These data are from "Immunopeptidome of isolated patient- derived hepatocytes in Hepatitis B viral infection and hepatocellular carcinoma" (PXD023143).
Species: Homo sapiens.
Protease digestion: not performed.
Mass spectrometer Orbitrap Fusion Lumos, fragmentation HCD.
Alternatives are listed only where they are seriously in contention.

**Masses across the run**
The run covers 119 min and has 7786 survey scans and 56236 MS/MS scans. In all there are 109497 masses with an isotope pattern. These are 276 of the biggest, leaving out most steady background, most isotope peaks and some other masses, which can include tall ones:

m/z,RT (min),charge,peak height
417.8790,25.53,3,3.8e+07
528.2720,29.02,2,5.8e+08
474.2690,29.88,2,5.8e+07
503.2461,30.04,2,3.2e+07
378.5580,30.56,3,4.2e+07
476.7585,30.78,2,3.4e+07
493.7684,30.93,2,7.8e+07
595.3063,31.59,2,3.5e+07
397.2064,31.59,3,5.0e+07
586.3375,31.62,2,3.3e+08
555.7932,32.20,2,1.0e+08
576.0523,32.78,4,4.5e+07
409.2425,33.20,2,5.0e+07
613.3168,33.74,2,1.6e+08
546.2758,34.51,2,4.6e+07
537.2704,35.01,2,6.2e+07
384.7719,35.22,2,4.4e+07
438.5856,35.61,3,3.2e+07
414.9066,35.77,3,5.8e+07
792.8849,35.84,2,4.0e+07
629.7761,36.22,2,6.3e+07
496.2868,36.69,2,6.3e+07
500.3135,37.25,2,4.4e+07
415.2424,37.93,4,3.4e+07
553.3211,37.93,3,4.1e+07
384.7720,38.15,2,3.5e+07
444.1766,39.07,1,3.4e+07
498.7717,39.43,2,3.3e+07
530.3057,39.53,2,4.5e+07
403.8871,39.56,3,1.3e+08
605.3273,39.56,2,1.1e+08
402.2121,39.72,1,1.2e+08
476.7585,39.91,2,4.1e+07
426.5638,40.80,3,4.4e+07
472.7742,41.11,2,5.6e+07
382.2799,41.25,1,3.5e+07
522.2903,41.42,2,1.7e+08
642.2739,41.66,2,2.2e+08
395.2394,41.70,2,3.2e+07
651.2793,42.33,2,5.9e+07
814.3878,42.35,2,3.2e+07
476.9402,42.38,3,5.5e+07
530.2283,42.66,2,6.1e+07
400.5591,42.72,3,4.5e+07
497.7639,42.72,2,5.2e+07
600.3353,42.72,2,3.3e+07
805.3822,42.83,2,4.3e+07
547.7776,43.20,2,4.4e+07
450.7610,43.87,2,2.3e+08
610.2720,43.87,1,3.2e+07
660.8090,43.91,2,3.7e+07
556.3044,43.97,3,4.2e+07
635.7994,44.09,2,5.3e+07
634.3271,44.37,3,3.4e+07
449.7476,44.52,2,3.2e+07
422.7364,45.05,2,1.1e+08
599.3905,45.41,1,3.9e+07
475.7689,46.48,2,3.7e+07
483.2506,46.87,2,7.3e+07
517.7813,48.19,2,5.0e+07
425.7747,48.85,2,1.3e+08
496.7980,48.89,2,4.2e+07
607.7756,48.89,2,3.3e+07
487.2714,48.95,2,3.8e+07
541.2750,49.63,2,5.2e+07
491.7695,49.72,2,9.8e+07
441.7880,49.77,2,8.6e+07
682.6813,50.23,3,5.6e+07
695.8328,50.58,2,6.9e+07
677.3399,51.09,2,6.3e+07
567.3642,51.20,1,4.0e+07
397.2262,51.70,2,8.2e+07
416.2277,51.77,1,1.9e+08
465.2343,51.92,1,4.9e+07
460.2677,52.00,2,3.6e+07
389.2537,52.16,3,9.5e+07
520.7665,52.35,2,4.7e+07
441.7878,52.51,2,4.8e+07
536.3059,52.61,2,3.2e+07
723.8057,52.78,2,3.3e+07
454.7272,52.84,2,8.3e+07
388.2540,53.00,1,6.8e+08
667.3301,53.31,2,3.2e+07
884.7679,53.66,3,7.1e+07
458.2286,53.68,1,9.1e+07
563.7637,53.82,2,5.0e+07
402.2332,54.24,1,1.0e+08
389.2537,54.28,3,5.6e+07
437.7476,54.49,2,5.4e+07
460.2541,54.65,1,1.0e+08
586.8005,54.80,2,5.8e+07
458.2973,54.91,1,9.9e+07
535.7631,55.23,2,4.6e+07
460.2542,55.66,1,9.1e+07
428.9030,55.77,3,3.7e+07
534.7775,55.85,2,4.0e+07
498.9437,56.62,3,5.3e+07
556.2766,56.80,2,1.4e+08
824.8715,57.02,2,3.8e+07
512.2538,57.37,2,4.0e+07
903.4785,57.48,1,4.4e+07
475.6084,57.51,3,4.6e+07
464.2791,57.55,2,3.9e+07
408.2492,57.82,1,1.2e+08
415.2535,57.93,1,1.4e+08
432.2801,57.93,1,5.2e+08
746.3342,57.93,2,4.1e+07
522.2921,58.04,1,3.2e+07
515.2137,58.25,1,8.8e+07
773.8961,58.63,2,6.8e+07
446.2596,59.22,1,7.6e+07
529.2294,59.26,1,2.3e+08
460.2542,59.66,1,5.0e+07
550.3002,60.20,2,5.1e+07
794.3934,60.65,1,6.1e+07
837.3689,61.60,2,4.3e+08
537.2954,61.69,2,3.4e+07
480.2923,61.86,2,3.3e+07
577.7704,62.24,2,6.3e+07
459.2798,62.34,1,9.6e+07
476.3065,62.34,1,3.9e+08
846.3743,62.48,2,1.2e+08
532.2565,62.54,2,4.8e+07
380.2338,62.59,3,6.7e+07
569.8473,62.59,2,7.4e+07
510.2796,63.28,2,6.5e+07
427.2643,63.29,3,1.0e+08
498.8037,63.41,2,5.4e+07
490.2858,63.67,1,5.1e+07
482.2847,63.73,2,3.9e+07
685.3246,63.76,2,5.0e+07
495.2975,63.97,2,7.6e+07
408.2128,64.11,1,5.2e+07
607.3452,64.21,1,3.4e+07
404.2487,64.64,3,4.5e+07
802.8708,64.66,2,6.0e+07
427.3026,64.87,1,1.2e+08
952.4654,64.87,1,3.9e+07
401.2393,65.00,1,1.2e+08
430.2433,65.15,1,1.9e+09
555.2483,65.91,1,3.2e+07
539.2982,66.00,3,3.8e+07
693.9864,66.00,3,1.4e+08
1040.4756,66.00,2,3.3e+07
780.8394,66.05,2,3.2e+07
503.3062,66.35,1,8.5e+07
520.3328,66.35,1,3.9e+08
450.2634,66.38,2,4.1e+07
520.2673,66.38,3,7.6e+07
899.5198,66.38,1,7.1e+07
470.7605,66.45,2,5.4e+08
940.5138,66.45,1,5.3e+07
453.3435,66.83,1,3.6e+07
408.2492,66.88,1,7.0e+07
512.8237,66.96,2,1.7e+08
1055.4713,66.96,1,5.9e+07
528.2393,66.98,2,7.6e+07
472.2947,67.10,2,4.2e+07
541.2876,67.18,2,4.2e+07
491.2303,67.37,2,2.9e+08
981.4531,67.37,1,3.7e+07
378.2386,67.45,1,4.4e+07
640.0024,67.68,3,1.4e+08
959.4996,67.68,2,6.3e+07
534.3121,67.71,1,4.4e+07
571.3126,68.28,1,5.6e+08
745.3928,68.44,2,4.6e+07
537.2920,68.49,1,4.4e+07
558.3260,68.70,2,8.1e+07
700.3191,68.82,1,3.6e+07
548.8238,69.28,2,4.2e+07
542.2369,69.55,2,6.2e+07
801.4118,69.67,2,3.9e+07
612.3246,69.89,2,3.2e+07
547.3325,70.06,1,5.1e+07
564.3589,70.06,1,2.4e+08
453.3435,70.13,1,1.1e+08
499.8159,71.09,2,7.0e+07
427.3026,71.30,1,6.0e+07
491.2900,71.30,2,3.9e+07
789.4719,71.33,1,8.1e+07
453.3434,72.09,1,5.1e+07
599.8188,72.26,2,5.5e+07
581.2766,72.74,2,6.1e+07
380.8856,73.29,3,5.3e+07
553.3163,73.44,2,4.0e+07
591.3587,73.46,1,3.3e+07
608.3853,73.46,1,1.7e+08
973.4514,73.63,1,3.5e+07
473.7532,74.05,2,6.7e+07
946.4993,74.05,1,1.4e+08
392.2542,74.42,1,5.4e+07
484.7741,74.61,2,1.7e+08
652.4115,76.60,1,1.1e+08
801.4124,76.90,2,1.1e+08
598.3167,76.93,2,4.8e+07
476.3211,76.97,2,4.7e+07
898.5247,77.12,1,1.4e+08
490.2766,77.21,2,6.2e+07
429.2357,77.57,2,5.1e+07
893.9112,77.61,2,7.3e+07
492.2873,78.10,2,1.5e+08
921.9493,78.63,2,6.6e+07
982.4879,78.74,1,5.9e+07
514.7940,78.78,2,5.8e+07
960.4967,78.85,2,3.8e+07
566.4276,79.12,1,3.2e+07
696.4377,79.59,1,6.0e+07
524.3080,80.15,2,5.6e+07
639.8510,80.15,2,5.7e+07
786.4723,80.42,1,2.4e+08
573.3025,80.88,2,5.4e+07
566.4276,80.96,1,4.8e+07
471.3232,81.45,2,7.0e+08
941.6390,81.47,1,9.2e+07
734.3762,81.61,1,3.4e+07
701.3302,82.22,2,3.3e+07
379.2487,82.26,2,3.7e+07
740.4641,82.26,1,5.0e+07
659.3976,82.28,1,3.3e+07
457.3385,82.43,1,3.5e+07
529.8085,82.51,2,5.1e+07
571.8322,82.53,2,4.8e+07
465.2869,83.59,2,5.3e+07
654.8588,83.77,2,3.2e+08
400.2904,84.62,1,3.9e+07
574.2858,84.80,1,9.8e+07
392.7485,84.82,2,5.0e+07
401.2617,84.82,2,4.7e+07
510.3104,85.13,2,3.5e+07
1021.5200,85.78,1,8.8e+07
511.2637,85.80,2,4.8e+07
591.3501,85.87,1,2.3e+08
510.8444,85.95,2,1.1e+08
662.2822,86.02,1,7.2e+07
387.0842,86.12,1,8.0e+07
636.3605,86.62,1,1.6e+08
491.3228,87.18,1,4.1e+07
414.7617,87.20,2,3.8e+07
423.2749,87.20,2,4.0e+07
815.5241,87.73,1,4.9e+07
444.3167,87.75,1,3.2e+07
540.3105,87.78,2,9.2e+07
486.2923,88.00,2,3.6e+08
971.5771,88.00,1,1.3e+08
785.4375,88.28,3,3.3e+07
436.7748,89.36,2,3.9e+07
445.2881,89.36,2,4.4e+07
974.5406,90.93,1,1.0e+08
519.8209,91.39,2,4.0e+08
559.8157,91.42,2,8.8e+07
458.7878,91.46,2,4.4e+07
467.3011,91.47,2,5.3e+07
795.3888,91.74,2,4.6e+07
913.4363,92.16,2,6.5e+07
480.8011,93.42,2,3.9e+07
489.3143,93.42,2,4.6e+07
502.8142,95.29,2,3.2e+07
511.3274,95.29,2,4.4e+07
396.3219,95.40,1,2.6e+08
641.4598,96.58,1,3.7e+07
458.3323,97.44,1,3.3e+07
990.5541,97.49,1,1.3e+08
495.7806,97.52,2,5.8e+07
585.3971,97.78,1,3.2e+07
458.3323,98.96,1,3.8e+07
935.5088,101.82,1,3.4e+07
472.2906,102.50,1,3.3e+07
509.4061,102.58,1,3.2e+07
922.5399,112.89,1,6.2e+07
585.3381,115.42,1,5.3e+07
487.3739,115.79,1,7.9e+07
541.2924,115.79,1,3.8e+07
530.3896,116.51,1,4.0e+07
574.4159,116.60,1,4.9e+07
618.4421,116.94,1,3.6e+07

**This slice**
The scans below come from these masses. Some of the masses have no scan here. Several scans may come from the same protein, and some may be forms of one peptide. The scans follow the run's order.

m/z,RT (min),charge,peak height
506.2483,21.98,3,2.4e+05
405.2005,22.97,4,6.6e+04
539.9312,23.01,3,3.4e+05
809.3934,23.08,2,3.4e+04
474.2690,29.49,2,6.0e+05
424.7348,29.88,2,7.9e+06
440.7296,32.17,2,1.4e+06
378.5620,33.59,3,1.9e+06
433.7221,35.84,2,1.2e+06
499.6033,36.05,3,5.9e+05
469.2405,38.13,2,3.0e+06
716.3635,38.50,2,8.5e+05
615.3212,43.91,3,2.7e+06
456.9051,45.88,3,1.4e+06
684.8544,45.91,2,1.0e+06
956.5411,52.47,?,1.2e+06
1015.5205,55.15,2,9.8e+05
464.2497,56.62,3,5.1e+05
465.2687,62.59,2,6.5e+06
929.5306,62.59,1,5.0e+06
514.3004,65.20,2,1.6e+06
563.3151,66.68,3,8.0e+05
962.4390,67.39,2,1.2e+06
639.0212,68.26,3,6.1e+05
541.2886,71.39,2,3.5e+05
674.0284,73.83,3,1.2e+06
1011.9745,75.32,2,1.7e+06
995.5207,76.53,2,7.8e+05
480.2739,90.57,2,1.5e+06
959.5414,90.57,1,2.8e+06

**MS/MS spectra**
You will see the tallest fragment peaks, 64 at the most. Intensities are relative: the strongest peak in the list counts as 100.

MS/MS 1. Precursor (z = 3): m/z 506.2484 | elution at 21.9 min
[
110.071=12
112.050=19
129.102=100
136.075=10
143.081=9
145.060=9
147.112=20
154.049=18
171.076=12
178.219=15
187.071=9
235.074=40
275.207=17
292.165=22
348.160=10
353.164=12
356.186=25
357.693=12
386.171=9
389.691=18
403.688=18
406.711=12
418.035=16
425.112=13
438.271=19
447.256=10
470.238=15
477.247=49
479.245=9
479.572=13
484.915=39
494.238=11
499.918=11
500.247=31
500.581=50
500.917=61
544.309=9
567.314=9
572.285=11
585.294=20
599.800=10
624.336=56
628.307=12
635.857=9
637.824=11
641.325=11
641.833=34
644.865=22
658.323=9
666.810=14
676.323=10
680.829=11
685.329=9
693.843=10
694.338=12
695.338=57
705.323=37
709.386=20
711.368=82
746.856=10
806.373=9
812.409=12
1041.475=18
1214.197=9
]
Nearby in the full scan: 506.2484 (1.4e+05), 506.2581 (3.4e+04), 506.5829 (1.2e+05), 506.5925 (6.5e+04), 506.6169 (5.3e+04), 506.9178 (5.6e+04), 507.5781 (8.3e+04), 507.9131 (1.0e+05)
Peptide matches:
- SM[Oxidation]IKNDTSGEYKK (99%)
Protein: Annexin A6 (ANXA6, P08133)
Ion assignments: 129.102 -> y1-H2O | 136.075 -> immonium Y | 145.060 -> internal SG | 147.112 -> y1 | 171.076 -> b2-CH4SO | 187.071 -> internal GE | 235.074 -> b2 | 275.207 -> y2 | 292.165 -> internal YK | 348.160 -> b3 | 353.164 -> b6^2 | 356.186 -> y6^2 | 403.688 -> b7^2 | 406.711 -> y7^2 | 438.271 -> y3 | 484.915 -> prec-CH4SO^3 | 500.247 -> prec-H2O^3 | 500.581 -> prec-NH3^3 | 500.917 -> prec-NH3^3 iso1 | 567.314 -> y4 | 572.285 -> b5-H2O | 585.294 -> y10^2 | 624.336 -> y5 | 641.325 -> b6-CH4SO | 641.833 -> y11^2 | 694.338 -> y6-NH3 | 705.323 -> b6 | 711.368 -> y6 | 806.373 -> b7 | 812.409 -> y7 | 1041.475 -> y9

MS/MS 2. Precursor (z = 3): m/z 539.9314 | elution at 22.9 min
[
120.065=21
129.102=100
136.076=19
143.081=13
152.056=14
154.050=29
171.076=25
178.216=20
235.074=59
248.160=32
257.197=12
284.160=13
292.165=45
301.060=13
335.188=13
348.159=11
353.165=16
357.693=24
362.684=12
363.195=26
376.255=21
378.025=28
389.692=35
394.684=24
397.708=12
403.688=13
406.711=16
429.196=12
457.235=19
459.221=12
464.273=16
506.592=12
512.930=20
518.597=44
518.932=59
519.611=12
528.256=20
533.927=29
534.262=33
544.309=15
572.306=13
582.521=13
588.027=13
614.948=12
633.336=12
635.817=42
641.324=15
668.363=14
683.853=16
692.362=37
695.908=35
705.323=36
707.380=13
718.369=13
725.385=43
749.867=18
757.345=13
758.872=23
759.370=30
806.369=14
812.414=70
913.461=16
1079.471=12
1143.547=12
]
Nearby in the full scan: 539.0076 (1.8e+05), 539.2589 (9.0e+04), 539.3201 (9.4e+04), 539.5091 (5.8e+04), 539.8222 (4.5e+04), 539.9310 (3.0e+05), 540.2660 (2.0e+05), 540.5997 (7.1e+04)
Against scan 1, this peptide measures about 101.05 Da heavier. Shared peaks include that scan's b2, b3, b6, b6^2, b7 and b7^2. Moved by the same mass: that scan's y1 to 248.160 (y2 here), y2 to 376.255 (y3 here), y4 to 668.363 (y5 here), y5 to 725.385 (y6 here), y6 to 812.414 (y7 here).
Peptide matches:
- SM[Oxidation]IKNDTSGEYKKT (99%)
Protein: Annexin A6 (ANXA6, P08133)
Ion assignments: 120.065 -> y1 | 136.076 -> immonium Y | 171.076 -> b2-CH4SO | 235.074 -> b2 | 248.160 -> y2 | 257.197 -> internal KK | 284.160 -> b3-CH4SO | 292.165 -> internal YK | 348.159 -> b3 | 353.165 -> b6^2 | 363.195 -> y6^2 | 376.255 -> y3 | 394.684 -> b7-H2O^2 | 397.708 -> y7-H2O^2 | 403.688 -> b7^2 | 406.711 -> y7^2 | 457.235 -> y8^2 | 459.221 -> b4-NH3 | 518.597 -> prec-CH4SO^3 | 518.932 -> prec-CH4SO^3 iso1 | 533.927 -> prec-H2O^3 | 534.262 -> prec-NH3^3 | 635.817 -> y11^2 | 641.324 -> b6-CH4SO | 668.363 -> y5 | 683.853 -> y12-NH3^2 | 692.362 -> y12^2 | 705.323 -> b6 | 707.380 -> y6-H2O | 725.385 -> y6 | 749.867 -> b13^2 | 806.369 -> b7 | 812.414 -> y7 | 913.461 -> y8 | 1079.471 -> b10

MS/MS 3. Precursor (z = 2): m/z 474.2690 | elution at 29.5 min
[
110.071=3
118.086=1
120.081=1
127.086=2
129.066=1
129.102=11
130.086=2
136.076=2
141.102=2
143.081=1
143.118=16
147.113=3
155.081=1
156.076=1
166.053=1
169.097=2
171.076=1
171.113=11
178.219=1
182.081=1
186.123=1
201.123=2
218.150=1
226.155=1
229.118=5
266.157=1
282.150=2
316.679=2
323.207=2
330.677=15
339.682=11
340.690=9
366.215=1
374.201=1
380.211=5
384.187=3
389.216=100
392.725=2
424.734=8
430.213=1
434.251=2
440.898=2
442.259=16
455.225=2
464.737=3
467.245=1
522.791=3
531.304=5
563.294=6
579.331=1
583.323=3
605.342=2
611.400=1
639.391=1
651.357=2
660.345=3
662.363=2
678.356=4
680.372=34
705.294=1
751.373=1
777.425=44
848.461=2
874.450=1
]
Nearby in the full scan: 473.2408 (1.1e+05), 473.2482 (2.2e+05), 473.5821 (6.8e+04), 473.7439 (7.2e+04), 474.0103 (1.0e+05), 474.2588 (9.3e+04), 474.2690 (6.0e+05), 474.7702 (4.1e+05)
Peptide matches:
- VAPPKAHEV (99%)
Protein: Alcohol dehydrogenase 1C (ADH1C, P00326) (or a close relative)
Ion assignments: 110.071 -> immonium H | 118.086 -> y1 | 141.102 -> internal AP-CO | 143.118 -> a2 | 169.097 -> internal AP | 171.113 -> b2 | 226.155 -> internal PK | 229.118 -> y2-H2O | 323.207 -> internal PPK | 340.690 -> y6^2 | 380.211 -> y7-H2O^2 | 384.187 -> y3 | 389.216 -> y7^2 | 424.734 -> y8^2 | 434.251 -> internal PKAH | 455.225 -> y4 | 531.304 -> internal PPKAH | 563.294 -> internal PKAHE | 583.323 -> y5 | 660.345 -> internal PPKAHE | 662.363 -> y6-H2O | 680.372 -> y6 | 777.425 -> y7 | 848.461 -> y8

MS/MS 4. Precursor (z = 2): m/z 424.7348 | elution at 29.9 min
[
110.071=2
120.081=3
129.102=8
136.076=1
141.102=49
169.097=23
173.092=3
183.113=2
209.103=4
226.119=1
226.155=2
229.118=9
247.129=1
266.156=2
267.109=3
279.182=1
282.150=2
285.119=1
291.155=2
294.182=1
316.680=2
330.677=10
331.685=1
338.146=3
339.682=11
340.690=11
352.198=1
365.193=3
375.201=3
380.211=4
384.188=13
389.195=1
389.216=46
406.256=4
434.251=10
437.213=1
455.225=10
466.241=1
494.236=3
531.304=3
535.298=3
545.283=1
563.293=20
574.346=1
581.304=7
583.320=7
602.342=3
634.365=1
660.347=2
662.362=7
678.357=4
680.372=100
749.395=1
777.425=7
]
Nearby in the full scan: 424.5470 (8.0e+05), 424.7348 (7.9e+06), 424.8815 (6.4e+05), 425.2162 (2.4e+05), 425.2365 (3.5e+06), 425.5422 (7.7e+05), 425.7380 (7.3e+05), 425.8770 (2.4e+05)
Relative to scan 3, this peptide measures about 99.07 Da lighter. Shared peaks include that scan's y3, y4, y5, y6, y6^2, y7 and y7^2.
Peptide matches:
- APPKAHEV (99%)
Protein: Alcohol dehydrogenase 1C (ADH1C, P00326) (or a close relative)
Ion assignments: 110.071 -> immonium H | 141.102 -> a2 | 169.097 -> b2 | 209.103 -> internal AH | 226.155 -> internal PK | 229.118 -> y2-H2O | 247.129 -> y2 | 267.109 -> internal HE | 331.685 -> y6-H2O^2 | 338.146 -> internal AHE | 340.690 -> y6^2 | 380.211 -> y7-H2O^2 | 384.188 -> y3 | 389.216 -> y7^2 | 434.251 -> internal PKAH | 437.213 -> y4-H2O | 455.225 -> y4 | 466.241 -> internal KAHE | 531.304 -> internal PPKAH | 563.293 -> internal PKAHE | 574.346 -> a6 | 583.320 -> y5 | 602.342 -> b6 | 660.347 -> internal PPKAHE | 662.362 -> y6-H2O | 680.372 -> y6 | 777.425 -> y7

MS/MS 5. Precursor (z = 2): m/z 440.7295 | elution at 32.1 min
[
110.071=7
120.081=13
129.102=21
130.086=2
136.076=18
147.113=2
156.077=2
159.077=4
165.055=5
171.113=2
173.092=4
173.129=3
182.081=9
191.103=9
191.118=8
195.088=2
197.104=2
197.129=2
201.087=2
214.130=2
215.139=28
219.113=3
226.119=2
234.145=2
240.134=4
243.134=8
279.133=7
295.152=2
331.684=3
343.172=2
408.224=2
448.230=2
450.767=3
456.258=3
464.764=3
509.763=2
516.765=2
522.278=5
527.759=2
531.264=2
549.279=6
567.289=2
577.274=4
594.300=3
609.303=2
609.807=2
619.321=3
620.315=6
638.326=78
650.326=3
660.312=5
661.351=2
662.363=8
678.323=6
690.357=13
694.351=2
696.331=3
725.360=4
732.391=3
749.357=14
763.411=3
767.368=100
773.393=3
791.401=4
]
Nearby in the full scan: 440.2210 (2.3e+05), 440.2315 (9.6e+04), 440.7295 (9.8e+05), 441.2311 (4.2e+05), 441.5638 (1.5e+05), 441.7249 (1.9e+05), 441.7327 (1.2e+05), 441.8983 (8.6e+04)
Peptide matches:
- IEGRYATA (99%)
Protein: ATP synthase peripheral stalk subunit OSCP, mitochondrial (ATP5PO, P48047)
Ion assignments: 136.076 -> immonium Y | 173.092 -> y2-H2O | 191.103 -> y2 | 214.130 -> internal GR | 215.139 -> a2 | 243.134 -> b2 | 343.172 -> internal EGR | 448.230 -> internal GRYA | 456.258 -> b4 | 619.321 -> b5 | 620.315 -> y6-H2O | 638.326 -> y6 | 662.363 -> a6 | 690.357 -> b6 | 749.357 -> y7-H2O | 763.411 -> a7 | 767.368 -> y7 | 773.393 -> b7-H2O | 791.401 -> b7

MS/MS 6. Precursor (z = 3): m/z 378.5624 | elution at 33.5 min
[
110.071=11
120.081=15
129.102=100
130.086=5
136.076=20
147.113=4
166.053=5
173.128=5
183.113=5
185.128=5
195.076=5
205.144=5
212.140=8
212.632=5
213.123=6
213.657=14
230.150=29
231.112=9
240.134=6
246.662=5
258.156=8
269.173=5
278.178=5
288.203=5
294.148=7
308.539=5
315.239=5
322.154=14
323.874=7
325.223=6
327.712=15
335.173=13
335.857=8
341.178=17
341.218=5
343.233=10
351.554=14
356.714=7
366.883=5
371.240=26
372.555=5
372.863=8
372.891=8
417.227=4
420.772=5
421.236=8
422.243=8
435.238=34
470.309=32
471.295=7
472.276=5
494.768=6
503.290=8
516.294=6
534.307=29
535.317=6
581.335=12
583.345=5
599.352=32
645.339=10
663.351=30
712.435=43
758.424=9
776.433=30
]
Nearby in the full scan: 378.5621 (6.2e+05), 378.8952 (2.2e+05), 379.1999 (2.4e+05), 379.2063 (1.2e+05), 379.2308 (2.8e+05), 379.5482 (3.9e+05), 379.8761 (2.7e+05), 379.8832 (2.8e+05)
Peptide matches:
- KTKIEVIRM[Oxidation] (98%)
Protein: Serine/threonine-protein kinase N2 (PKN2, Q16513)
Ion assignments: 166.053 -> y1 | 212.140 -> b2-H2O | 213.123 -> b2-NH3 | 230.150 -> b2 | 258.156 -> y2-CH4SO | 322.154 -> y2 | 325.223 -> internal TKI-H2O | 341.218 -> b3-NH3 | 343.233 -> internal TKI | 371.240 -> y3-CH4SO | 372.555 -> prec-H2O^3 | 417.227 -> y3-H2O | 435.238 -> y3 | 470.309 -> y4-CH4SO | 471.295 -> y8-CH4SO^2 | 472.276 -> internal TKIE | 503.290 -> y8^2 | 516.294 -> y4-H2O | 534.307 -> y4 | 583.345 -> b5-NH3 | 599.352 -> y5-CH4SO | 645.339 -> y5-H2O | 663.351 -> y5 | 712.435 -> y6-CH4SO | 758.424 -> y6-H2O | 776.433 -> y6

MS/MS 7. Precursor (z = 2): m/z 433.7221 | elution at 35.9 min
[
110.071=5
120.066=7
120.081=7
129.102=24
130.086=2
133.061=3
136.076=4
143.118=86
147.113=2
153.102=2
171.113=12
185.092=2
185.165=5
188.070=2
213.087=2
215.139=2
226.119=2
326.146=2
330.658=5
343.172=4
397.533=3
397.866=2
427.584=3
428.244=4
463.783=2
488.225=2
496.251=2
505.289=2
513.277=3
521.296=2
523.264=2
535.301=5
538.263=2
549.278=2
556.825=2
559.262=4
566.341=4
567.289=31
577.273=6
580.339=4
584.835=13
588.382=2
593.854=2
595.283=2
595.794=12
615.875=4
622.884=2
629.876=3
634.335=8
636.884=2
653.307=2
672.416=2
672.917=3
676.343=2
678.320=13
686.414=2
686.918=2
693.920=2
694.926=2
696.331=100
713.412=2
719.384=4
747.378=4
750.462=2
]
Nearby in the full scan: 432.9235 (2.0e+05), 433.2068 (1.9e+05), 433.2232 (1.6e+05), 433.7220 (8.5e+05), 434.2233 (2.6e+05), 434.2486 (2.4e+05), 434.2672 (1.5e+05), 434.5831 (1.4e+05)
Peptide matches:
- GIEGRYAT (99%)
Protein: ATP synthase peripheral stalk subunit OSCP, mitochondrial (ATP5PO, P48047)
Ion assignments: 120.066 -> y1 | 136.076 -> immonium Y | 143.118 -> a2 | 153.102 -> b2-H2O | 171.113 -> b2 | 343.172 -> internal EGR | 496.251 -> b5-NH3 | 513.277 -> b5 | 549.278 -> y5-H2O | 567.289 -> y5 | 676.343 -> b6 | 678.320 -> y6-H2O | 696.331 -> y6 | 719.384 -> a7 | 747.378 -> b7

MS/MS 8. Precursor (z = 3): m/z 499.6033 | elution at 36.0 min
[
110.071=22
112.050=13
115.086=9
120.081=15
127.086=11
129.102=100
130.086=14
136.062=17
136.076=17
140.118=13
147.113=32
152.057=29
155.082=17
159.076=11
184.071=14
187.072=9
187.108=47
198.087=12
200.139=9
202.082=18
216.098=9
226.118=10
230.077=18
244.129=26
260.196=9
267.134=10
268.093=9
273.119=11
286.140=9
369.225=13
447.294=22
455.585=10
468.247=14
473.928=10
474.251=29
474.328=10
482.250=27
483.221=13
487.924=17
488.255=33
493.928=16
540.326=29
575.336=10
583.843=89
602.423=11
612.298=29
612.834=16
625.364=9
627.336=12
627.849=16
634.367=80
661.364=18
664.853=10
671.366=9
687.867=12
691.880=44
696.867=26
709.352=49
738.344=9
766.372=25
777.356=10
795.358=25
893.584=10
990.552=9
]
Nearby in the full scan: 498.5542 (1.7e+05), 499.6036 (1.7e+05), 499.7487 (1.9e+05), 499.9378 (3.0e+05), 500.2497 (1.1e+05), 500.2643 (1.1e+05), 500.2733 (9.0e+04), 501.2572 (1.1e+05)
Peptide matches:
- NDTSGEYKKTLLK (99%)
Protein: Annexin A6 (ANXA6, P08133)
Ion assignments: 129.102 -> y1-H2O | 130.086 -> y1-NH3 | 136.076 -> immonium Y | 147.113 -> y1 | 202.082 -> a2 | 230.077 -> b2 | 260.196 -> y2 | 447.294 -> y7^2 | 474.328 -> y4 | 493.928 -> prec-NH3^3 | 540.326 -> y9^2 | 583.843 -> y10^2 | 602.423 -> y5 | 625.364 -> y11-H2O^2 | 634.367 -> y11^2 | 691.880 -> y12^2 | 893.584 -> y7

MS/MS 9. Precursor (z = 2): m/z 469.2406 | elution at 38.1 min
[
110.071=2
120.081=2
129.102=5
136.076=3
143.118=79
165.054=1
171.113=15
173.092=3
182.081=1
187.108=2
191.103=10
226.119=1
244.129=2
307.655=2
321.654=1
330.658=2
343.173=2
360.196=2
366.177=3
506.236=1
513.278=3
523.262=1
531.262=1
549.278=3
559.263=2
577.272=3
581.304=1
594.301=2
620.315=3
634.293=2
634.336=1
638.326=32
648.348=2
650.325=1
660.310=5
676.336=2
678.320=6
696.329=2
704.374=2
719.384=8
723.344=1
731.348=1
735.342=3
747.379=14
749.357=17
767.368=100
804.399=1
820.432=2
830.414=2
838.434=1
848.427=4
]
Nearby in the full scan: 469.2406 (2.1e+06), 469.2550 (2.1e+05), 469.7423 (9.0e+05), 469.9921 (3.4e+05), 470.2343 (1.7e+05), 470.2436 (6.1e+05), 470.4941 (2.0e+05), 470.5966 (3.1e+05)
Relative to scan 5, the neutral mass is about 57.02 Da heavier. Recurring here: scan 5's y2, y6 and y7. Moved by the same mass: scan 5's b4 to 513.278 (b5 here), b5 to 676.336 (b6 here), b6 to 747.379 (b7 here), b7 to 848.427 (b8 here).
Peptide matches:
- GIEGRYATA (99%)
Protein: ATP synthase peripheral stalk subunit OSCP, mitochondrial (ATP5PO, P48047)
Ion assignments: 136.076 -> immonium Y | 143.118 -> a2 | 171.113 -> b2 | 173.092 -> y2-H2O | 191.103 -> y2 | 244.129 -> y3-H2O | 343.173 -> internal EGR | 506.236 -> internal EGRY | 513.278 -> b5 | 581.304 -> y5 | 620.315 -> y6-H2O | 638.326 -> y6 | 648.348 -> a6 | 676.336 -> b6 | 719.384 -> a7 | 747.379 -> b7 | 749.357 -> y7-H2O | 767.368 -> y7 | 820.432 -> a8 | 830.414 -> b8-H2O | 848.427 -> b8

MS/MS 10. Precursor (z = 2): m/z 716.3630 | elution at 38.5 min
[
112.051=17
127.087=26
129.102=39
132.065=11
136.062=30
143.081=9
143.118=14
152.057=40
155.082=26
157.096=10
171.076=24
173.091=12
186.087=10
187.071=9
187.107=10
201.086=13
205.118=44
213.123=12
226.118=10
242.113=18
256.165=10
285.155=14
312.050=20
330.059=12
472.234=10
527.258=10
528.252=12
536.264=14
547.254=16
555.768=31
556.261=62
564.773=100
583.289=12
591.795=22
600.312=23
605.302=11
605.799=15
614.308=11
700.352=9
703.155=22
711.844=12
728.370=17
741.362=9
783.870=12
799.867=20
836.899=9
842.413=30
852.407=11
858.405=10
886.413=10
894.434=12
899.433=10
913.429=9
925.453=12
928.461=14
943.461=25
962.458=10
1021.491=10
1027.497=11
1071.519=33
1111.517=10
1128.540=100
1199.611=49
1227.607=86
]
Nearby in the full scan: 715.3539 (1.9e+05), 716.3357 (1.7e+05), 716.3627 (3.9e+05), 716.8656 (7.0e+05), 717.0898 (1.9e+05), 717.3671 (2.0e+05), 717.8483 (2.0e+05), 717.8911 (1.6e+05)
Peptide matches:
- AENGRLSNTQGVVS (99%)
Protein: ATP synthase peripheral stalk subunit OSCP, mitochondrial (ATP5PO, P48047)
Ion assignments: 129.102 -> internal GV-CO | 157.096 -> internal GV | 173.091 -> a2 | 186.087 -> internal QG | 187.107 -> y2-H2O | 201.086 -> b2 | 205.118 -> y2 | 256.165 -> internal GVV | 285.155 -> internal QGV | 472.234 -> b9^2 | 527.258 -> b10-H2O^2 | 528.252 -> b5 | 536.264 -> b10^2 | 555.768 -> b11-H2O^2 | 556.261 -> b11-NH3^2 | 564.773 -> b11^2 | 605.302 -> b12-H2O^2 | 605.799 -> b12-NH3^2 | 614.308 -> b12^2 | 728.370 -> b7 | 842.413 -> b8 | 925.453 -> b9-H2O | 943.461 -> b9 | 1071.519 -> b10 | 1111.517 -> b11-NH3 | 1128.540 -> b11 | 1199.611 -> a12 | 1227.607 -> b12

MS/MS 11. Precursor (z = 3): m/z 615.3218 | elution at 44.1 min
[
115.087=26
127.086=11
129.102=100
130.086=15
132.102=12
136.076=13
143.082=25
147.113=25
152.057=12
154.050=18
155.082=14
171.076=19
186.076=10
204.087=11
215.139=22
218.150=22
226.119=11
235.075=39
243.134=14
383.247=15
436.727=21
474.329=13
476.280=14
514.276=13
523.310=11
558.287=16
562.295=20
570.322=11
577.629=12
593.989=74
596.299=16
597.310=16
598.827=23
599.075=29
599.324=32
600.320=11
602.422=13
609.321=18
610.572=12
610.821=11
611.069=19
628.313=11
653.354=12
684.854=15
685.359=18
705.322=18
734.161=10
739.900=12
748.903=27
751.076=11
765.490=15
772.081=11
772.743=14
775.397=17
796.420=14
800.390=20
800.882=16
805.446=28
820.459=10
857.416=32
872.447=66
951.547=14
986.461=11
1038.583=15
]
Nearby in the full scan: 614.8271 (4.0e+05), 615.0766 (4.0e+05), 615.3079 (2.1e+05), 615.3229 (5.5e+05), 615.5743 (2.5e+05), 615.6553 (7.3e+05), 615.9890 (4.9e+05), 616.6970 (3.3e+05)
Relative to scan 2, the neutral mass is about 226.17 Da heavier. Shared peaks include scan 2's b2 and b6. Moved by the same mass, divided by the ion's charge: that scan's y2 to 474.329 (y4 here), y3 to 602.422 (y5 here), y6 to 951.547 (y8 here), y6^2 to 476.280 (y8^2 here), y7 to 1038.583 (y9 here).
Peptide matches:
- SM[Oxidation]IKNDTSGEYKKTLL (99%)
Protein: Annexin A6 (ANXA6, P08133)
Ion assignments: 132.102 -> y1 | 136.076 -> immonium Y | 171.076 -> b2-CH4SO | 235.075 -> b2 | 383.247 -> y6^2 | 474.329 -> y4 | 476.280 -> y8^2 | 570.322 -> y10^2 | 593.989 -> prec-CH4SO^3 | 602.422 -> y5 | 609.321 -> prec-H2O^3 | 684.854 -> y12^2 | 685.359 -> y12^2 iso1 | 705.322 -> b6 | 739.900 -> y13-H2O^2 | 748.903 -> y13^2 | 765.490 -> y6 | 800.390 -> b14^2 | 805.446 -> y14^2 | 951.547 -> y8 | 1038.583 -> y9

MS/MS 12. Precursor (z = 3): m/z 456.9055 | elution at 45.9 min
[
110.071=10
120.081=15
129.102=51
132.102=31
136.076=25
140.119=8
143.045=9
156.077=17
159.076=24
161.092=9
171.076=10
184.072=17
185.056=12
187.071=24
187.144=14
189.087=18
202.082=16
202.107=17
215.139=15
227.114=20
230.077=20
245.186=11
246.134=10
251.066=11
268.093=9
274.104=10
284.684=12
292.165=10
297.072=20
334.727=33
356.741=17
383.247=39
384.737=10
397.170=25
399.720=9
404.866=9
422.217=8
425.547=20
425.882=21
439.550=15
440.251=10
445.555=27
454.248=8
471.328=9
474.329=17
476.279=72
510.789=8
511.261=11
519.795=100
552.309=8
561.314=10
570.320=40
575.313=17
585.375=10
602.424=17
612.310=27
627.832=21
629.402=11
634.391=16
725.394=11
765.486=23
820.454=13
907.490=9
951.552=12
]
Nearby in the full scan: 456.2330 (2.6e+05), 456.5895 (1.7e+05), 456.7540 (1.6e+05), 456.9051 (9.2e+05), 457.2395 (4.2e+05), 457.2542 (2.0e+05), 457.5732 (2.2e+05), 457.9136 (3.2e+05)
Relative to scan 8, this peptide measures about 128.09 Da lighter. Shared peaks include scan 8's b2. Shifted by that mass, divided by the ion's charge: scan 8's y2 to 132.102 (y1 here), y5 to 474.329 (y4 here), y7 to 765.486 (y6 here), y7^2 to 383.247 (y6^2 here), y9^2 to 476.279 (y8^2 here).
Peptide matches:
- NDTSGEYKKTLL (99%)
Protein: Annexin A6 (ANXA6, P08133)
Ion assignments: 132.102 -> y1 | 136.076 -> immonium Y | 202.082 -> a2 | 230.077 -> b2 | 245.186 -> y2 | 274.104 -> internal SGE | 383.247 -> y6^2 | 471.328 -> internal KKTL | 474.329 -> y4 | 476.279 -> y8^2 | 510.789 -> y9-H2O^2 | 519.795 -> y9^2 | 561.314 -> y10-H2O^2 | 570.320 -> y10^2 | 602.424 -> y5 | 627.832 -> y11^2 | 765.486 -> y6 | 951.552 -> y8

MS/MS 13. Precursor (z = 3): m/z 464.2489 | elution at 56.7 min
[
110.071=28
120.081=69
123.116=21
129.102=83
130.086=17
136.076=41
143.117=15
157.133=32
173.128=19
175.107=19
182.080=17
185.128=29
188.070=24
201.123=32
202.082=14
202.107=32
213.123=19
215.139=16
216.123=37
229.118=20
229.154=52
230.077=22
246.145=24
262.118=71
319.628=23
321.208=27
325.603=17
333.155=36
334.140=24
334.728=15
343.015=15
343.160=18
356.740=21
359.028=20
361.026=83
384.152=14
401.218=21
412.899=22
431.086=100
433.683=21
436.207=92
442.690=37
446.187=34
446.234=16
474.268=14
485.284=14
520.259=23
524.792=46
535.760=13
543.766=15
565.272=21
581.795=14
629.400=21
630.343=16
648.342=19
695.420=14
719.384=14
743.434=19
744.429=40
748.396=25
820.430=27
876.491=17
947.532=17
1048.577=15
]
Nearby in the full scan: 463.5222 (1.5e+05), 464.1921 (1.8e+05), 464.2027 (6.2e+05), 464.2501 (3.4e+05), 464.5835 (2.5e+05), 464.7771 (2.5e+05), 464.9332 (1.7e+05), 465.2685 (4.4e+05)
Peptide matches:
- NDITAKERFSPL (99%)
Protein: ATP synthase peripheral stalk subunit OSCP, mitochondrial (ATP5PO, P48047)
Ion assignments: 120.081 -> immonium F | 202.082 -> a2 | 229.154 -> y2 | 230.077 -> b2 | 343.160 -> b3 | 474.268 -> y8^2 | 524.792 -> y9^2 | 581.795 -> b10^2 | 748.396 -> y6 | 876.491 -> y7 | 947.532 -> y8 | 1048.577 -> y9

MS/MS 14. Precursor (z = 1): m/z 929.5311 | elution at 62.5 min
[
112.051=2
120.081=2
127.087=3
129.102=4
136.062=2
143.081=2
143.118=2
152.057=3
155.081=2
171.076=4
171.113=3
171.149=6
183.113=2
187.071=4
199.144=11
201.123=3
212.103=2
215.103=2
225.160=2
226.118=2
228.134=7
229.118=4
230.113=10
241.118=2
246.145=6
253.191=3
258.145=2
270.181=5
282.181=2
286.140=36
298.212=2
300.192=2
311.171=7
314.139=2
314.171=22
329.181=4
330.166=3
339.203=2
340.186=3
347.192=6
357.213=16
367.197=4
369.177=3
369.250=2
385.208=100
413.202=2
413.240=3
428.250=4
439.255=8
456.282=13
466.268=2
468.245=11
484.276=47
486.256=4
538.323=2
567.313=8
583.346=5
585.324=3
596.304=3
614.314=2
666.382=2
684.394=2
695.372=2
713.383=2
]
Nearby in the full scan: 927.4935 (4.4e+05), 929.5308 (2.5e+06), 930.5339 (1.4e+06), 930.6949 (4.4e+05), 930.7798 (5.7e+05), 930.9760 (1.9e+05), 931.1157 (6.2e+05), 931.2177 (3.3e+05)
Peptide matches:
- VVDAVVTQV (99%)
Protein: DNA-directed RNA polymerase II subunit RPB7 (POLR2G, P62487)
Ion assignments: 143.118 -> internal AV-CO | 171.113 -> internal AV | 171.149 -> a2 | 183.113 -> internal VT-H2O | 187.071 -> internal DA | 199.144 -> b2 | 201.123 -> internal VT | 212.103 -> internal TQ-H2O | 215.103 -> internal VD | 228.134 -> y2-H2O | 230.113 -> internal TQ | 246.145 -> y2 | 270.181 -> internal AVV | 282.181 -> internal VVT-H2O | 286.140 -> internal VDA | 300.192 -> internal VVT | 314.171 -> b3 | 329.181 -> y3-H2O | 347.192 -> y3 | 357.213 -> a4 | 367.197 -> b4-H2O | 385.208 -> b4 | 428.250 -> y4-H2O | 456.282 -> a5 | 466.268 -> b5-H2O | 484.276 -> b5 | 583.346 -> b6 | 666.382 -> b7-H2O | 684.394 -> b7 | 713.383 -> y7-H2O

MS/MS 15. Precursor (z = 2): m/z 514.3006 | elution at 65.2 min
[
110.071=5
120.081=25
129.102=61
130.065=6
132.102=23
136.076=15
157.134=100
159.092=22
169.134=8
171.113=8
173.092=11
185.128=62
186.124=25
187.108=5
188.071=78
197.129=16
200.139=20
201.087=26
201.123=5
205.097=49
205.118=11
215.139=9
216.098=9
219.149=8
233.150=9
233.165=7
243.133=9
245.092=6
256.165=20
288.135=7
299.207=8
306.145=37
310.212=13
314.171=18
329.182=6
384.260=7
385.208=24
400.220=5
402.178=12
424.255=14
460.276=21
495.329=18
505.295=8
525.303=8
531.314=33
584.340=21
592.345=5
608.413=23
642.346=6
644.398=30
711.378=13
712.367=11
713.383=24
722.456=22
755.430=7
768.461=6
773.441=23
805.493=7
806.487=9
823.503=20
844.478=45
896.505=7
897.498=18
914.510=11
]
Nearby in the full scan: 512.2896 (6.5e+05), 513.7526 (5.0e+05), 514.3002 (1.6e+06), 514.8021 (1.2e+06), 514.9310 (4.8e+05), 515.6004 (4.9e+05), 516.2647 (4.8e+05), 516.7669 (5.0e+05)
Peptide matches:
- LGKPVLNTW (99%)
Protein: Adhesion G protein-coupled receptor F5 (ADGRF5, Q8IZF2)
Ion assignments: 159.092 -> immonium W | 171.113 -> b2 | 205.097 -> y1 | 288.135 -> y2-H2O | 299.207 -> b3 | 306.145 -> y2 | 310.212 -> internal PVL | 329.182 -> internal LNT | 402.178 -> y3-H2O | 424.255 -> internal PVLN | 495.329 -> b5 | 505.295 -> prec-H2O^2 | 525.303 -> internal PVLNT | 608.413 -> b6 | 711.378 -> y6-H2O | 712.367 -> y6-NH3 | 722.456 -> b7 | 805.493 -> b8-H2O | 823.503 -> b8 | 896.505 -> y8-H2O | 914.510 -> y8
Likely co-fragmented peptide: ALAEIAKAEL [z=2] - 132.102 -> y1 | 185.128 -> b2 | 256.165 -> b3 | 385.208 -> b4 | 460.276 -> y4 | 531.314 -> y5 | 644.398 -> y6 | 768.461 -> b8 | 773.441 -> y7 | 844.478 -> y8 | 897.498 -> b9

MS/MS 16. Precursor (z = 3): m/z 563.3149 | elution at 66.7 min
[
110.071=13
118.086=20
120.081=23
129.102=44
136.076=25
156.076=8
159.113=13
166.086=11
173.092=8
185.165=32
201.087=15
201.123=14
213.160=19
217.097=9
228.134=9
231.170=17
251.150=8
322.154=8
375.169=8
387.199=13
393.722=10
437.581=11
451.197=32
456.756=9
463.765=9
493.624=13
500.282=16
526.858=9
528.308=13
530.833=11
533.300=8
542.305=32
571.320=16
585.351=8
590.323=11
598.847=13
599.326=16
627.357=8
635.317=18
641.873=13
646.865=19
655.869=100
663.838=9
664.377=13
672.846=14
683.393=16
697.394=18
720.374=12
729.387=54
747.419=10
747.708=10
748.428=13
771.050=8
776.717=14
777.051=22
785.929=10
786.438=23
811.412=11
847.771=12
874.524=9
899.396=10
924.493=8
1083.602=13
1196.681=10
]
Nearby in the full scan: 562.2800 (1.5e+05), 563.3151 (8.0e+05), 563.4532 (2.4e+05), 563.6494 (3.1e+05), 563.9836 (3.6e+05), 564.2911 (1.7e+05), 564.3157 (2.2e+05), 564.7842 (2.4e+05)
Peptide matches:
- KLEAKTDPSILGGM[Oxidation]IV (90%)
Protein: ATP synthase peripheral stalk subunit OSCP, mitochondrial (ATP5PO, P48047)
Ion assignments: 118.086 -> y1 | 213.160 -> y2-H2O | 228.134 -> internal LGG | 231.170 -> y2 | 375.169 -> internal LGGM[Oxidation] | 393.722 -> b7^2 | 533.300 -> b10-H2O^2 | 542.305 -> b10^2 | 598.847 -> b11^2 | 627.357 -> b12^2 | 646.865 -> b13-H2O^2 | 655.869 -> b13^2 | 729.387 -> b14^2 | 785.929 -> b15^2 | 786.438 -> b7 | 1083.602 -> b10 | 1196.681 -> b11

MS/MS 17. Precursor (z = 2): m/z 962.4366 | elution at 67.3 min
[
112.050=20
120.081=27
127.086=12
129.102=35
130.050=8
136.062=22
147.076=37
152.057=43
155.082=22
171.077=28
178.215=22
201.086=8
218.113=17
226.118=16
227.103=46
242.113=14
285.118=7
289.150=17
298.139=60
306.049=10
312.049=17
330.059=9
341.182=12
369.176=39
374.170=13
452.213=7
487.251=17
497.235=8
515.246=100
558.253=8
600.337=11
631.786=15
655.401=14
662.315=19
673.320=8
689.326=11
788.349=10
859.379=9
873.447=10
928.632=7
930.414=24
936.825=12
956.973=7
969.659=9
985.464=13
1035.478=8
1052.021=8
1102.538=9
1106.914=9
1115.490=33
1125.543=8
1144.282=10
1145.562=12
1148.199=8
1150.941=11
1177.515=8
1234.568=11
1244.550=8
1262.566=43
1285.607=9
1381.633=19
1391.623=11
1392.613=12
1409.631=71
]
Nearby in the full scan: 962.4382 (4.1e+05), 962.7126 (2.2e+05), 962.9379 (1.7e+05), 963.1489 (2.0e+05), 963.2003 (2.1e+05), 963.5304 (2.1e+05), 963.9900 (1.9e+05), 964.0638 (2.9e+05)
Peptide matches:
- KLSGGDDDAAGQFFPEAAQ (99%)
Protein: Annexin A6 (ANXA6, P08133)
Ion assignments: 120.081 -> immonium F | 130.050 -> y1-NH3 | 147.076 -> y1 | 201.086 -> y2-NH3 | 218.113 -> y2 | 227.103 -> internal PE | 289.150 -> y3 | 298.139 -> internal PEA | 369.176 -> internal PEAA | 374.170 -> internal FPE | 497.235 -> y5-H2O | 515.246 -> y5 | 558.253 -> b12^2 | 631.786 -> b13^2 | 662.315 -> y6 | 673.320 -> b7 | 788.349 -> b8 | 859.379 -> b9 | 930.414 -> b10 | 1115.490 -> b12 | 1234.568 -> a13 | 1244.550 -> b13-H2O | 1262.566 -> b13 | 1381.633 -> a14 | 1391.623 -> b14-H2O | 1392.613 -> b14-NH3 | 1409.631 -> b14

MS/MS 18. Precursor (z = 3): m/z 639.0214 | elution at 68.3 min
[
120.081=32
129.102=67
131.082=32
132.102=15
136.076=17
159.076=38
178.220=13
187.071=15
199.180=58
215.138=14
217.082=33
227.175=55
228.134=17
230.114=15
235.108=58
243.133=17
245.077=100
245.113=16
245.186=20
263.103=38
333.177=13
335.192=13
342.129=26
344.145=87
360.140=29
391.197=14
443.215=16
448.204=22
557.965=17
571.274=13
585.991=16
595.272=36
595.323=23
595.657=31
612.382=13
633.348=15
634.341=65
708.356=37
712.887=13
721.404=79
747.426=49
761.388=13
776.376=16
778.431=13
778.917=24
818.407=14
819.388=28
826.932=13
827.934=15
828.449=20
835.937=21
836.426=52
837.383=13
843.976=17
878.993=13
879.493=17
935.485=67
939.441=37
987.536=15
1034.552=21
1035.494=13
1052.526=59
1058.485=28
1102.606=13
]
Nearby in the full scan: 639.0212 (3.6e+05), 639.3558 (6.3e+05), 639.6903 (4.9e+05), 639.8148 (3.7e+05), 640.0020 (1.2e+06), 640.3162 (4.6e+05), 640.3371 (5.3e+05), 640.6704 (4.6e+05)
Peptide matches:
- SAASKQNKLEQVEKELL (90%)
Protein: ATP synthase peripheral stalk subunit OSCP, mitochondrial (ATP5PO, P48047)
Ion assignments: 131.082 -> a2 | 132.102 -> y1 | 159.076 -> b2 | 227.175 -> y2-H2O | 230.114 -> b3 | 245.186 -> y2 | 633.348 -> prec-NH3^3 | 634.341 -> b12-NH3^2 | 826.932 -> b15-H2O^2 | 835.937 -> b15^2 | 878.993 -> y15^2 | 879.493 -> y15^2 iso1 | 987.536 -> y8
Likely co-fragmented peptide: DEVVQIFDKEG [z=2] - 245.077 -> b2 | 333.177 -> y3 | 344.145 -> b3 | 443.215 -> b4 | 448.204 -> y4 | 571.274 -> b5 | 595.272 -> y5 | 708.356 -> y6 | 935.485 -> y8 | 1034.552 -> y9

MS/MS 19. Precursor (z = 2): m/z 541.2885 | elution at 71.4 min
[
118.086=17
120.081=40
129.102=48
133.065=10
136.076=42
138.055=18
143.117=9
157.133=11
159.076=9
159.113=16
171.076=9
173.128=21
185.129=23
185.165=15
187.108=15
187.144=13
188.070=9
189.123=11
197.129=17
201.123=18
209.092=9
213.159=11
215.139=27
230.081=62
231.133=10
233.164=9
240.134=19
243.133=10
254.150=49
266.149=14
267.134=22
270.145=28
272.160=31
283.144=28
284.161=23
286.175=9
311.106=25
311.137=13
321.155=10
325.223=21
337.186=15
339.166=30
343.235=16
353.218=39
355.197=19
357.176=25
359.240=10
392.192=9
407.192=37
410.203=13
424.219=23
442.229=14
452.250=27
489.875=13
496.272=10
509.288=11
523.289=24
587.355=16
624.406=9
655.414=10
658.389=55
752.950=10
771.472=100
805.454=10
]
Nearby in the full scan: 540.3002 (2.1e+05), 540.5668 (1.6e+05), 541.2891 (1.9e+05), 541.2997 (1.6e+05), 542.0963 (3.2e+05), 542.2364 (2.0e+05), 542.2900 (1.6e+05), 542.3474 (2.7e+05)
Peptide matches:
- YM[Oxidation]LGLEARL (90%)
Protein: Cyclic AMP-dependent transcription factor ATF-6 alpha (ATF6, P18850)
Ion assignments: 136.076 -> immonium Y | 311.106 -> b2 | 359.240 -> y3 | 509.288 -> prec-CH4SO^2 | 658.389 -> y6 | 771.472 -> y7

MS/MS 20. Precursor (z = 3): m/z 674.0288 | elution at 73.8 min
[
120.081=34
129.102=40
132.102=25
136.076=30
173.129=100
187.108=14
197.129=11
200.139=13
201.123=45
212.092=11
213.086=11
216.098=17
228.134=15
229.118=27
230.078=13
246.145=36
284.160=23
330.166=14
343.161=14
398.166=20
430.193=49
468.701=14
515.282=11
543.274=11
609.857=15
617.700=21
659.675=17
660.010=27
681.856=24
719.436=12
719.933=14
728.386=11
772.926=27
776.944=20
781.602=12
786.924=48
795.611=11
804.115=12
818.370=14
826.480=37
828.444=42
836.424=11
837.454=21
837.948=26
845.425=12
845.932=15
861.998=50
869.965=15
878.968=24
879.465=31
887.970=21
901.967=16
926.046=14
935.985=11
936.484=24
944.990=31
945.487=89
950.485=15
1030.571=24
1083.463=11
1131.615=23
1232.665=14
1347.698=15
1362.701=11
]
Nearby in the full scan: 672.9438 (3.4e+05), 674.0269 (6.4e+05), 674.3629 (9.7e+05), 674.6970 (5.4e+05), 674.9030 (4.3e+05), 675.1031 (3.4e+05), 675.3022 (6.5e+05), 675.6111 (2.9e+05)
Peptide matches:
- SLNDITAKERFSPLTTNL (90%)
Protein: ATP synthase peripheral stalk subunit OSCP, mitochondrial (ATP5PO, P48047)
Ion assignments: 120.081 -> immonium F | 132.102 -> y1 | 173.129 -> a2 | 200.139 -> internal AK | 201.123 -> b2 | 216.098 -> internal TN | 228.134 -> y2-H2O | 229.118 -> y2-NH3 | 230.078 -> internal ND | 246.145 -> y2 | 330.166 -> y3-NH3 | 343.161 -> internal LND | 430.193 -> b4 | 515.282 -> a5 | 543.274 -> b5 | 681.856 -> b12^2 | 728.386 -> y7-NH3 | 786.924 -> b14^2 | 828.444 -> b15-H2O^2 | 837.454 -> b15^2 | 837.948 -> b15^2 iso1 | 878.968 -> b16-H2O^2 | 879.465 -> b16-NH3^2 | 887.970 -> b16^2 | 901.967 -> y16-NH3^2 | 935.985 -> b17-H2O^2 | 936.484 -> b17-NH3^2 | 944.990 -> b17^2 | 1030.571 -> y9-H2O | 1362.701 -> b12

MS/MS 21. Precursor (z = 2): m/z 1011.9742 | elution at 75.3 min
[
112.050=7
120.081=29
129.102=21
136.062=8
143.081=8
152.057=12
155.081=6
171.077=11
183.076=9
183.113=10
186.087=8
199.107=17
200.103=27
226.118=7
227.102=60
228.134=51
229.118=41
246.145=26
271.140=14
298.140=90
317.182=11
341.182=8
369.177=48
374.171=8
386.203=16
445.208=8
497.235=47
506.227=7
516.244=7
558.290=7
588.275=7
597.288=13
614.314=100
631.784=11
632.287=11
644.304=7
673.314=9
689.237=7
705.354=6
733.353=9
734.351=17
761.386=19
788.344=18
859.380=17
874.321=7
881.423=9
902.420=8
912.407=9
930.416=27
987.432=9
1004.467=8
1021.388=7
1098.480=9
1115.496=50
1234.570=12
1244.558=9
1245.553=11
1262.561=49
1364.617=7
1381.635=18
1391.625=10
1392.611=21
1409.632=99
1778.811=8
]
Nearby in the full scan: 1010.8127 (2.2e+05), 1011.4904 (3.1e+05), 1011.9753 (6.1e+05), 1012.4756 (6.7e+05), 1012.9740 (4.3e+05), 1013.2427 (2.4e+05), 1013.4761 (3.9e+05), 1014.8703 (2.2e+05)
Compared with scan 17, the neutral mass is about 99.08 Da heavier. Shared peaks include scan 17's b7, b8, b9, b10, b12, b13, b13^2 and b14. Moved by the same mass: scan 17's y1 to 246.145 (y2 here), y2 to 317.182 (y3 here), y5 to 614.314 (y6 here), y6 to 761.386 (y7 here).
Peptide matches:
- KLSGGDDDAAGQFFPEAAQV (99%)
Protein: Annexin A6 (ANXA6, P08133)
Ion assignments: 120.081 -> immonium F | 143.081 -> internal AA | 186.087 -> internal GQ | 199.107 -> internal PE-CO | 200.103 -> internal AQ | 227.102 -> internal PE | 228.134 -> y2-H2O | 229.118 -> y2-NH3 | 246.145 -> y2 | 271.140 -> internal AAQ | 298.140 -> internal PEA | 317.182 -> y3 | 369.177 -> internal PEAA | 374.171 -> internal FPE | 445.208 -> internal FPEA | 497.235 -> internal PEAAQ | 558.290 -> b6 | 597.288 -> y6-NH3 | 614.314 -> y6 | 631.784 -> b13^2 | 632.287 -> b13^2 iso1 | 673.314 -> b7 | 761.386 -> y7 | 788.344 -> b8 | 859.380 -> b9 | 902.420 -> a10 | 912.407 -> b10-H2O | 930.416 -> b10 | 987.432 -> b11 | 1115.496 -> b12 | 1234.570 -> a13 | 1244.558 -> b13-H2O | 1245.553 -> b13-H2O iso1 | 1262.561 -> b13 | 1381.635 -> a14 | 1391.625 -> b14-H2O | 1392.611 -> b14-NH3 | 1409.632 -> b14

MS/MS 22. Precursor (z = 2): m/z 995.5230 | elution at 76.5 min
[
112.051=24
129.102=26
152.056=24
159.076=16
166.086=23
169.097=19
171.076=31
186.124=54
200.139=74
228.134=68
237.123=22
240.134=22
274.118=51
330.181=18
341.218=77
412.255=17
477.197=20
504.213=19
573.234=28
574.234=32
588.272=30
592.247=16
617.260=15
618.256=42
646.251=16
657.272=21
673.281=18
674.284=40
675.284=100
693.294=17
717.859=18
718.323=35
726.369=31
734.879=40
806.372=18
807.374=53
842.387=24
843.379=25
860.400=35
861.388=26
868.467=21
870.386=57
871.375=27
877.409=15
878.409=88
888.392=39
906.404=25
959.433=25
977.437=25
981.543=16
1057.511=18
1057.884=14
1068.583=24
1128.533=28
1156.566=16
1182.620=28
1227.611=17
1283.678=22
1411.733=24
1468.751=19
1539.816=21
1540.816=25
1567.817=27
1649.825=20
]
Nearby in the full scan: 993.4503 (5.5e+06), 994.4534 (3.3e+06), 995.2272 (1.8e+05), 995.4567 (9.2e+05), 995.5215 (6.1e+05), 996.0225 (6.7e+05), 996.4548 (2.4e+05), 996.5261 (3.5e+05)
Peptide matches:
- NLLAENGRLSNTQGVVSAF (99%)
Protein: ATP synthase peripheral stalk subunit OSCP, mitochondrial (ATP5PO, P48047)
Ion assignments: 166.086 -> y1 | 200.139 -> a2 | 228.134 -> b2 | 237.123 -> y2 | 341.218 -> b3 | 412.255 -> b4 | 726.369 -> b14-NH3^2 | 734.879 -> b14^2 | 868.467 -> b8 | 981.543 -> b9 | 1068.583 -> b10 | 1182.620 -> b11 | 1283.678 -> b12 | 1411.733 -> b13 | 1468.751 -> b14 | 1539.816 -> a15 | 1540.816 -> a15 iso1 | 1567.817 -> b15 | 1649.825 -> y16

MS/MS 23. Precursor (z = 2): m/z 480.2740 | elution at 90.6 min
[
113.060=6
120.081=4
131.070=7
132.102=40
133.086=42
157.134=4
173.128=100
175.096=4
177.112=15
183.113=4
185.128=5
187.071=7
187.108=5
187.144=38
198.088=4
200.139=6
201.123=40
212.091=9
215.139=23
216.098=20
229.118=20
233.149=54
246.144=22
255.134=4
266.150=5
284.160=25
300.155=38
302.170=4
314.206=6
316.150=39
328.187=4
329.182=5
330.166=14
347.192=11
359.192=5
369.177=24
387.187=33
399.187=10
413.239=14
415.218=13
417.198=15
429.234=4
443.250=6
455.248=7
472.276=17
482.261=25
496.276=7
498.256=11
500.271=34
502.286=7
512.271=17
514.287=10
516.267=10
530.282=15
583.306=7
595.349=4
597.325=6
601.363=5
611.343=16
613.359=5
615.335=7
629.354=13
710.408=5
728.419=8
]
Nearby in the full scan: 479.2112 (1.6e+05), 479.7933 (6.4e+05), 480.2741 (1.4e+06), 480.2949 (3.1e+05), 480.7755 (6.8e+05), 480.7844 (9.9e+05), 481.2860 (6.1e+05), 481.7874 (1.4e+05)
Peptide matches:
- SLDALITNI (99%)
Protein: Alcohol dehydrogenase 1C (ADH1C, P00326)
Ion assignments: 132.102 -> y1 | 157.134 -> internal AL-CO | 173.128 -> a2 | 183.113 -> b2-H2O | 185.128 -> internal AL | 187.071 -> internal DA | 187.144 -> internal IT-CO | 198.088 -> internal TN-H2O | 201.123 -> b2 | 215.139 -> internal IT | 216.098 -> internal TN | 229.118 -> y2-NH3 | 246.144 -> y2 | 300.155 -> internal LDA | 316.150 -> b3 | 329.182 -> y3-H2O | 330.166 -> y3-NH3 | 347.192 -> y3 | 359.192 -> a4 | 369.177 -> b4-H2O | 387.187 -> b4 | 413.239 -> internal LDAL | 443.250 -> y4-NH3 | 472.276 -> a5 | 482.261 -> b5-H2O | 500.271 -> b5 | 595.349 -> b6-H2O | 613.359 -> b6

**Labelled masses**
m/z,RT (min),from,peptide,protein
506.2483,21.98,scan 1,SM[Oxidation]IKNDTSGEYKK,ANXA6
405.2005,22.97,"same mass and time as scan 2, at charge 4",SM[Oxidation]IKNDTSGEYKKT,ANXA6
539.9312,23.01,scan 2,SM[Oxidation]IKNDTSGEYKKT,ANXA6
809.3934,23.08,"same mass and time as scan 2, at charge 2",SM[Oxidation]IKNDTSGEYKKT,ANXA6
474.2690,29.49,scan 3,VAPPKAHEV,ADH1C (or a close relative)
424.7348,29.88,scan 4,APPKAHEV,ADH1C (or a close relative)
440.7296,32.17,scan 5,IEGRYATA,ATP5PO
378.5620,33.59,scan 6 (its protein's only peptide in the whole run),KTKIEVIRM[Oxidation],PKN2 (rests on one peptide)
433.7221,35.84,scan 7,GIEGRYAT,ATP5PO
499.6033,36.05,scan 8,NDTSGEYKKTLLK,ANXA6
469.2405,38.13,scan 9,GIEGRYATA,ATP5PO
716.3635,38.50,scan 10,AENGRLSNTQGVVS,ATP5PO
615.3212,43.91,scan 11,SM[Oxidation]IKNDTSGEYKKTLL,ANXA6
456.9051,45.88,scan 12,NDTSGEYKKTLL,ANXA6
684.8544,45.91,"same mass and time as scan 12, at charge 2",NDTSGEYKKTLL,ANXA6
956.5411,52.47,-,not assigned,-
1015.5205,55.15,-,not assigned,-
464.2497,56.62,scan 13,NDITAKERFSPL,ATP5PO
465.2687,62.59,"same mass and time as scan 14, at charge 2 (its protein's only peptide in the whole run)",VVDAVVTQV,POLR2G (rests on one peptide)
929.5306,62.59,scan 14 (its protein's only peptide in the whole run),VVDAVVTQV,POLR2G (rests on one peptide)
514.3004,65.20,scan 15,LGKPVLNTW,ADGRF5
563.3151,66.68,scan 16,KLEAKTDPSILGGM[Oxidation]IV,ATP5PO
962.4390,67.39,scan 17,KLSGGDDDAAGQFFPEAAQ,ANXA6
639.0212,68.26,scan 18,SAASKQNKLEQVEKELL,ATP5PO
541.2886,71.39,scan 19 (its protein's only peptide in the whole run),YM[Oxidation]LGLEARL,ATF6 (rests on one peptide)
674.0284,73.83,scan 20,SLNDITAKERFSPLTTNL,ATP5PO
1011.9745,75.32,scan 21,KLSGGDDDAAGQFFPEAAQV,ANXA6
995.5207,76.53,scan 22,NLLAENGRLSNTQGVVSAF,ATP5PO
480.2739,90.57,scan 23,SLDALITNI,ADH1C
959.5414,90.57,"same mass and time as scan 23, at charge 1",SLDALITNI,ADH1C

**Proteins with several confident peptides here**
- Scans 1, 2, 8, 11, 12, 17 and 21: 7 peptides of Annexin A6 (ANXA6, P08133). These scans cover residues 303-338 of its 673 residues.
- Scans 3, 4 and 23: 3 peptides of Alcohol dehydrogenase 1C (ADH1C, P00326). These scans cover residues 29-37 and 342-350 of its 375 residues. 2 of the peptides could also come from a close relative.
- Scans 5, 7, 9, 10, 13, 16, 18, 20 and 22: 9 peptides of ATP synthase peripheral stalk subunit OSCP, mitochondrial (ATP5PO, P48047). These scans cover residues 36-44, 47-63, 91-108, 110-128 and 172-187 of its 213 residues.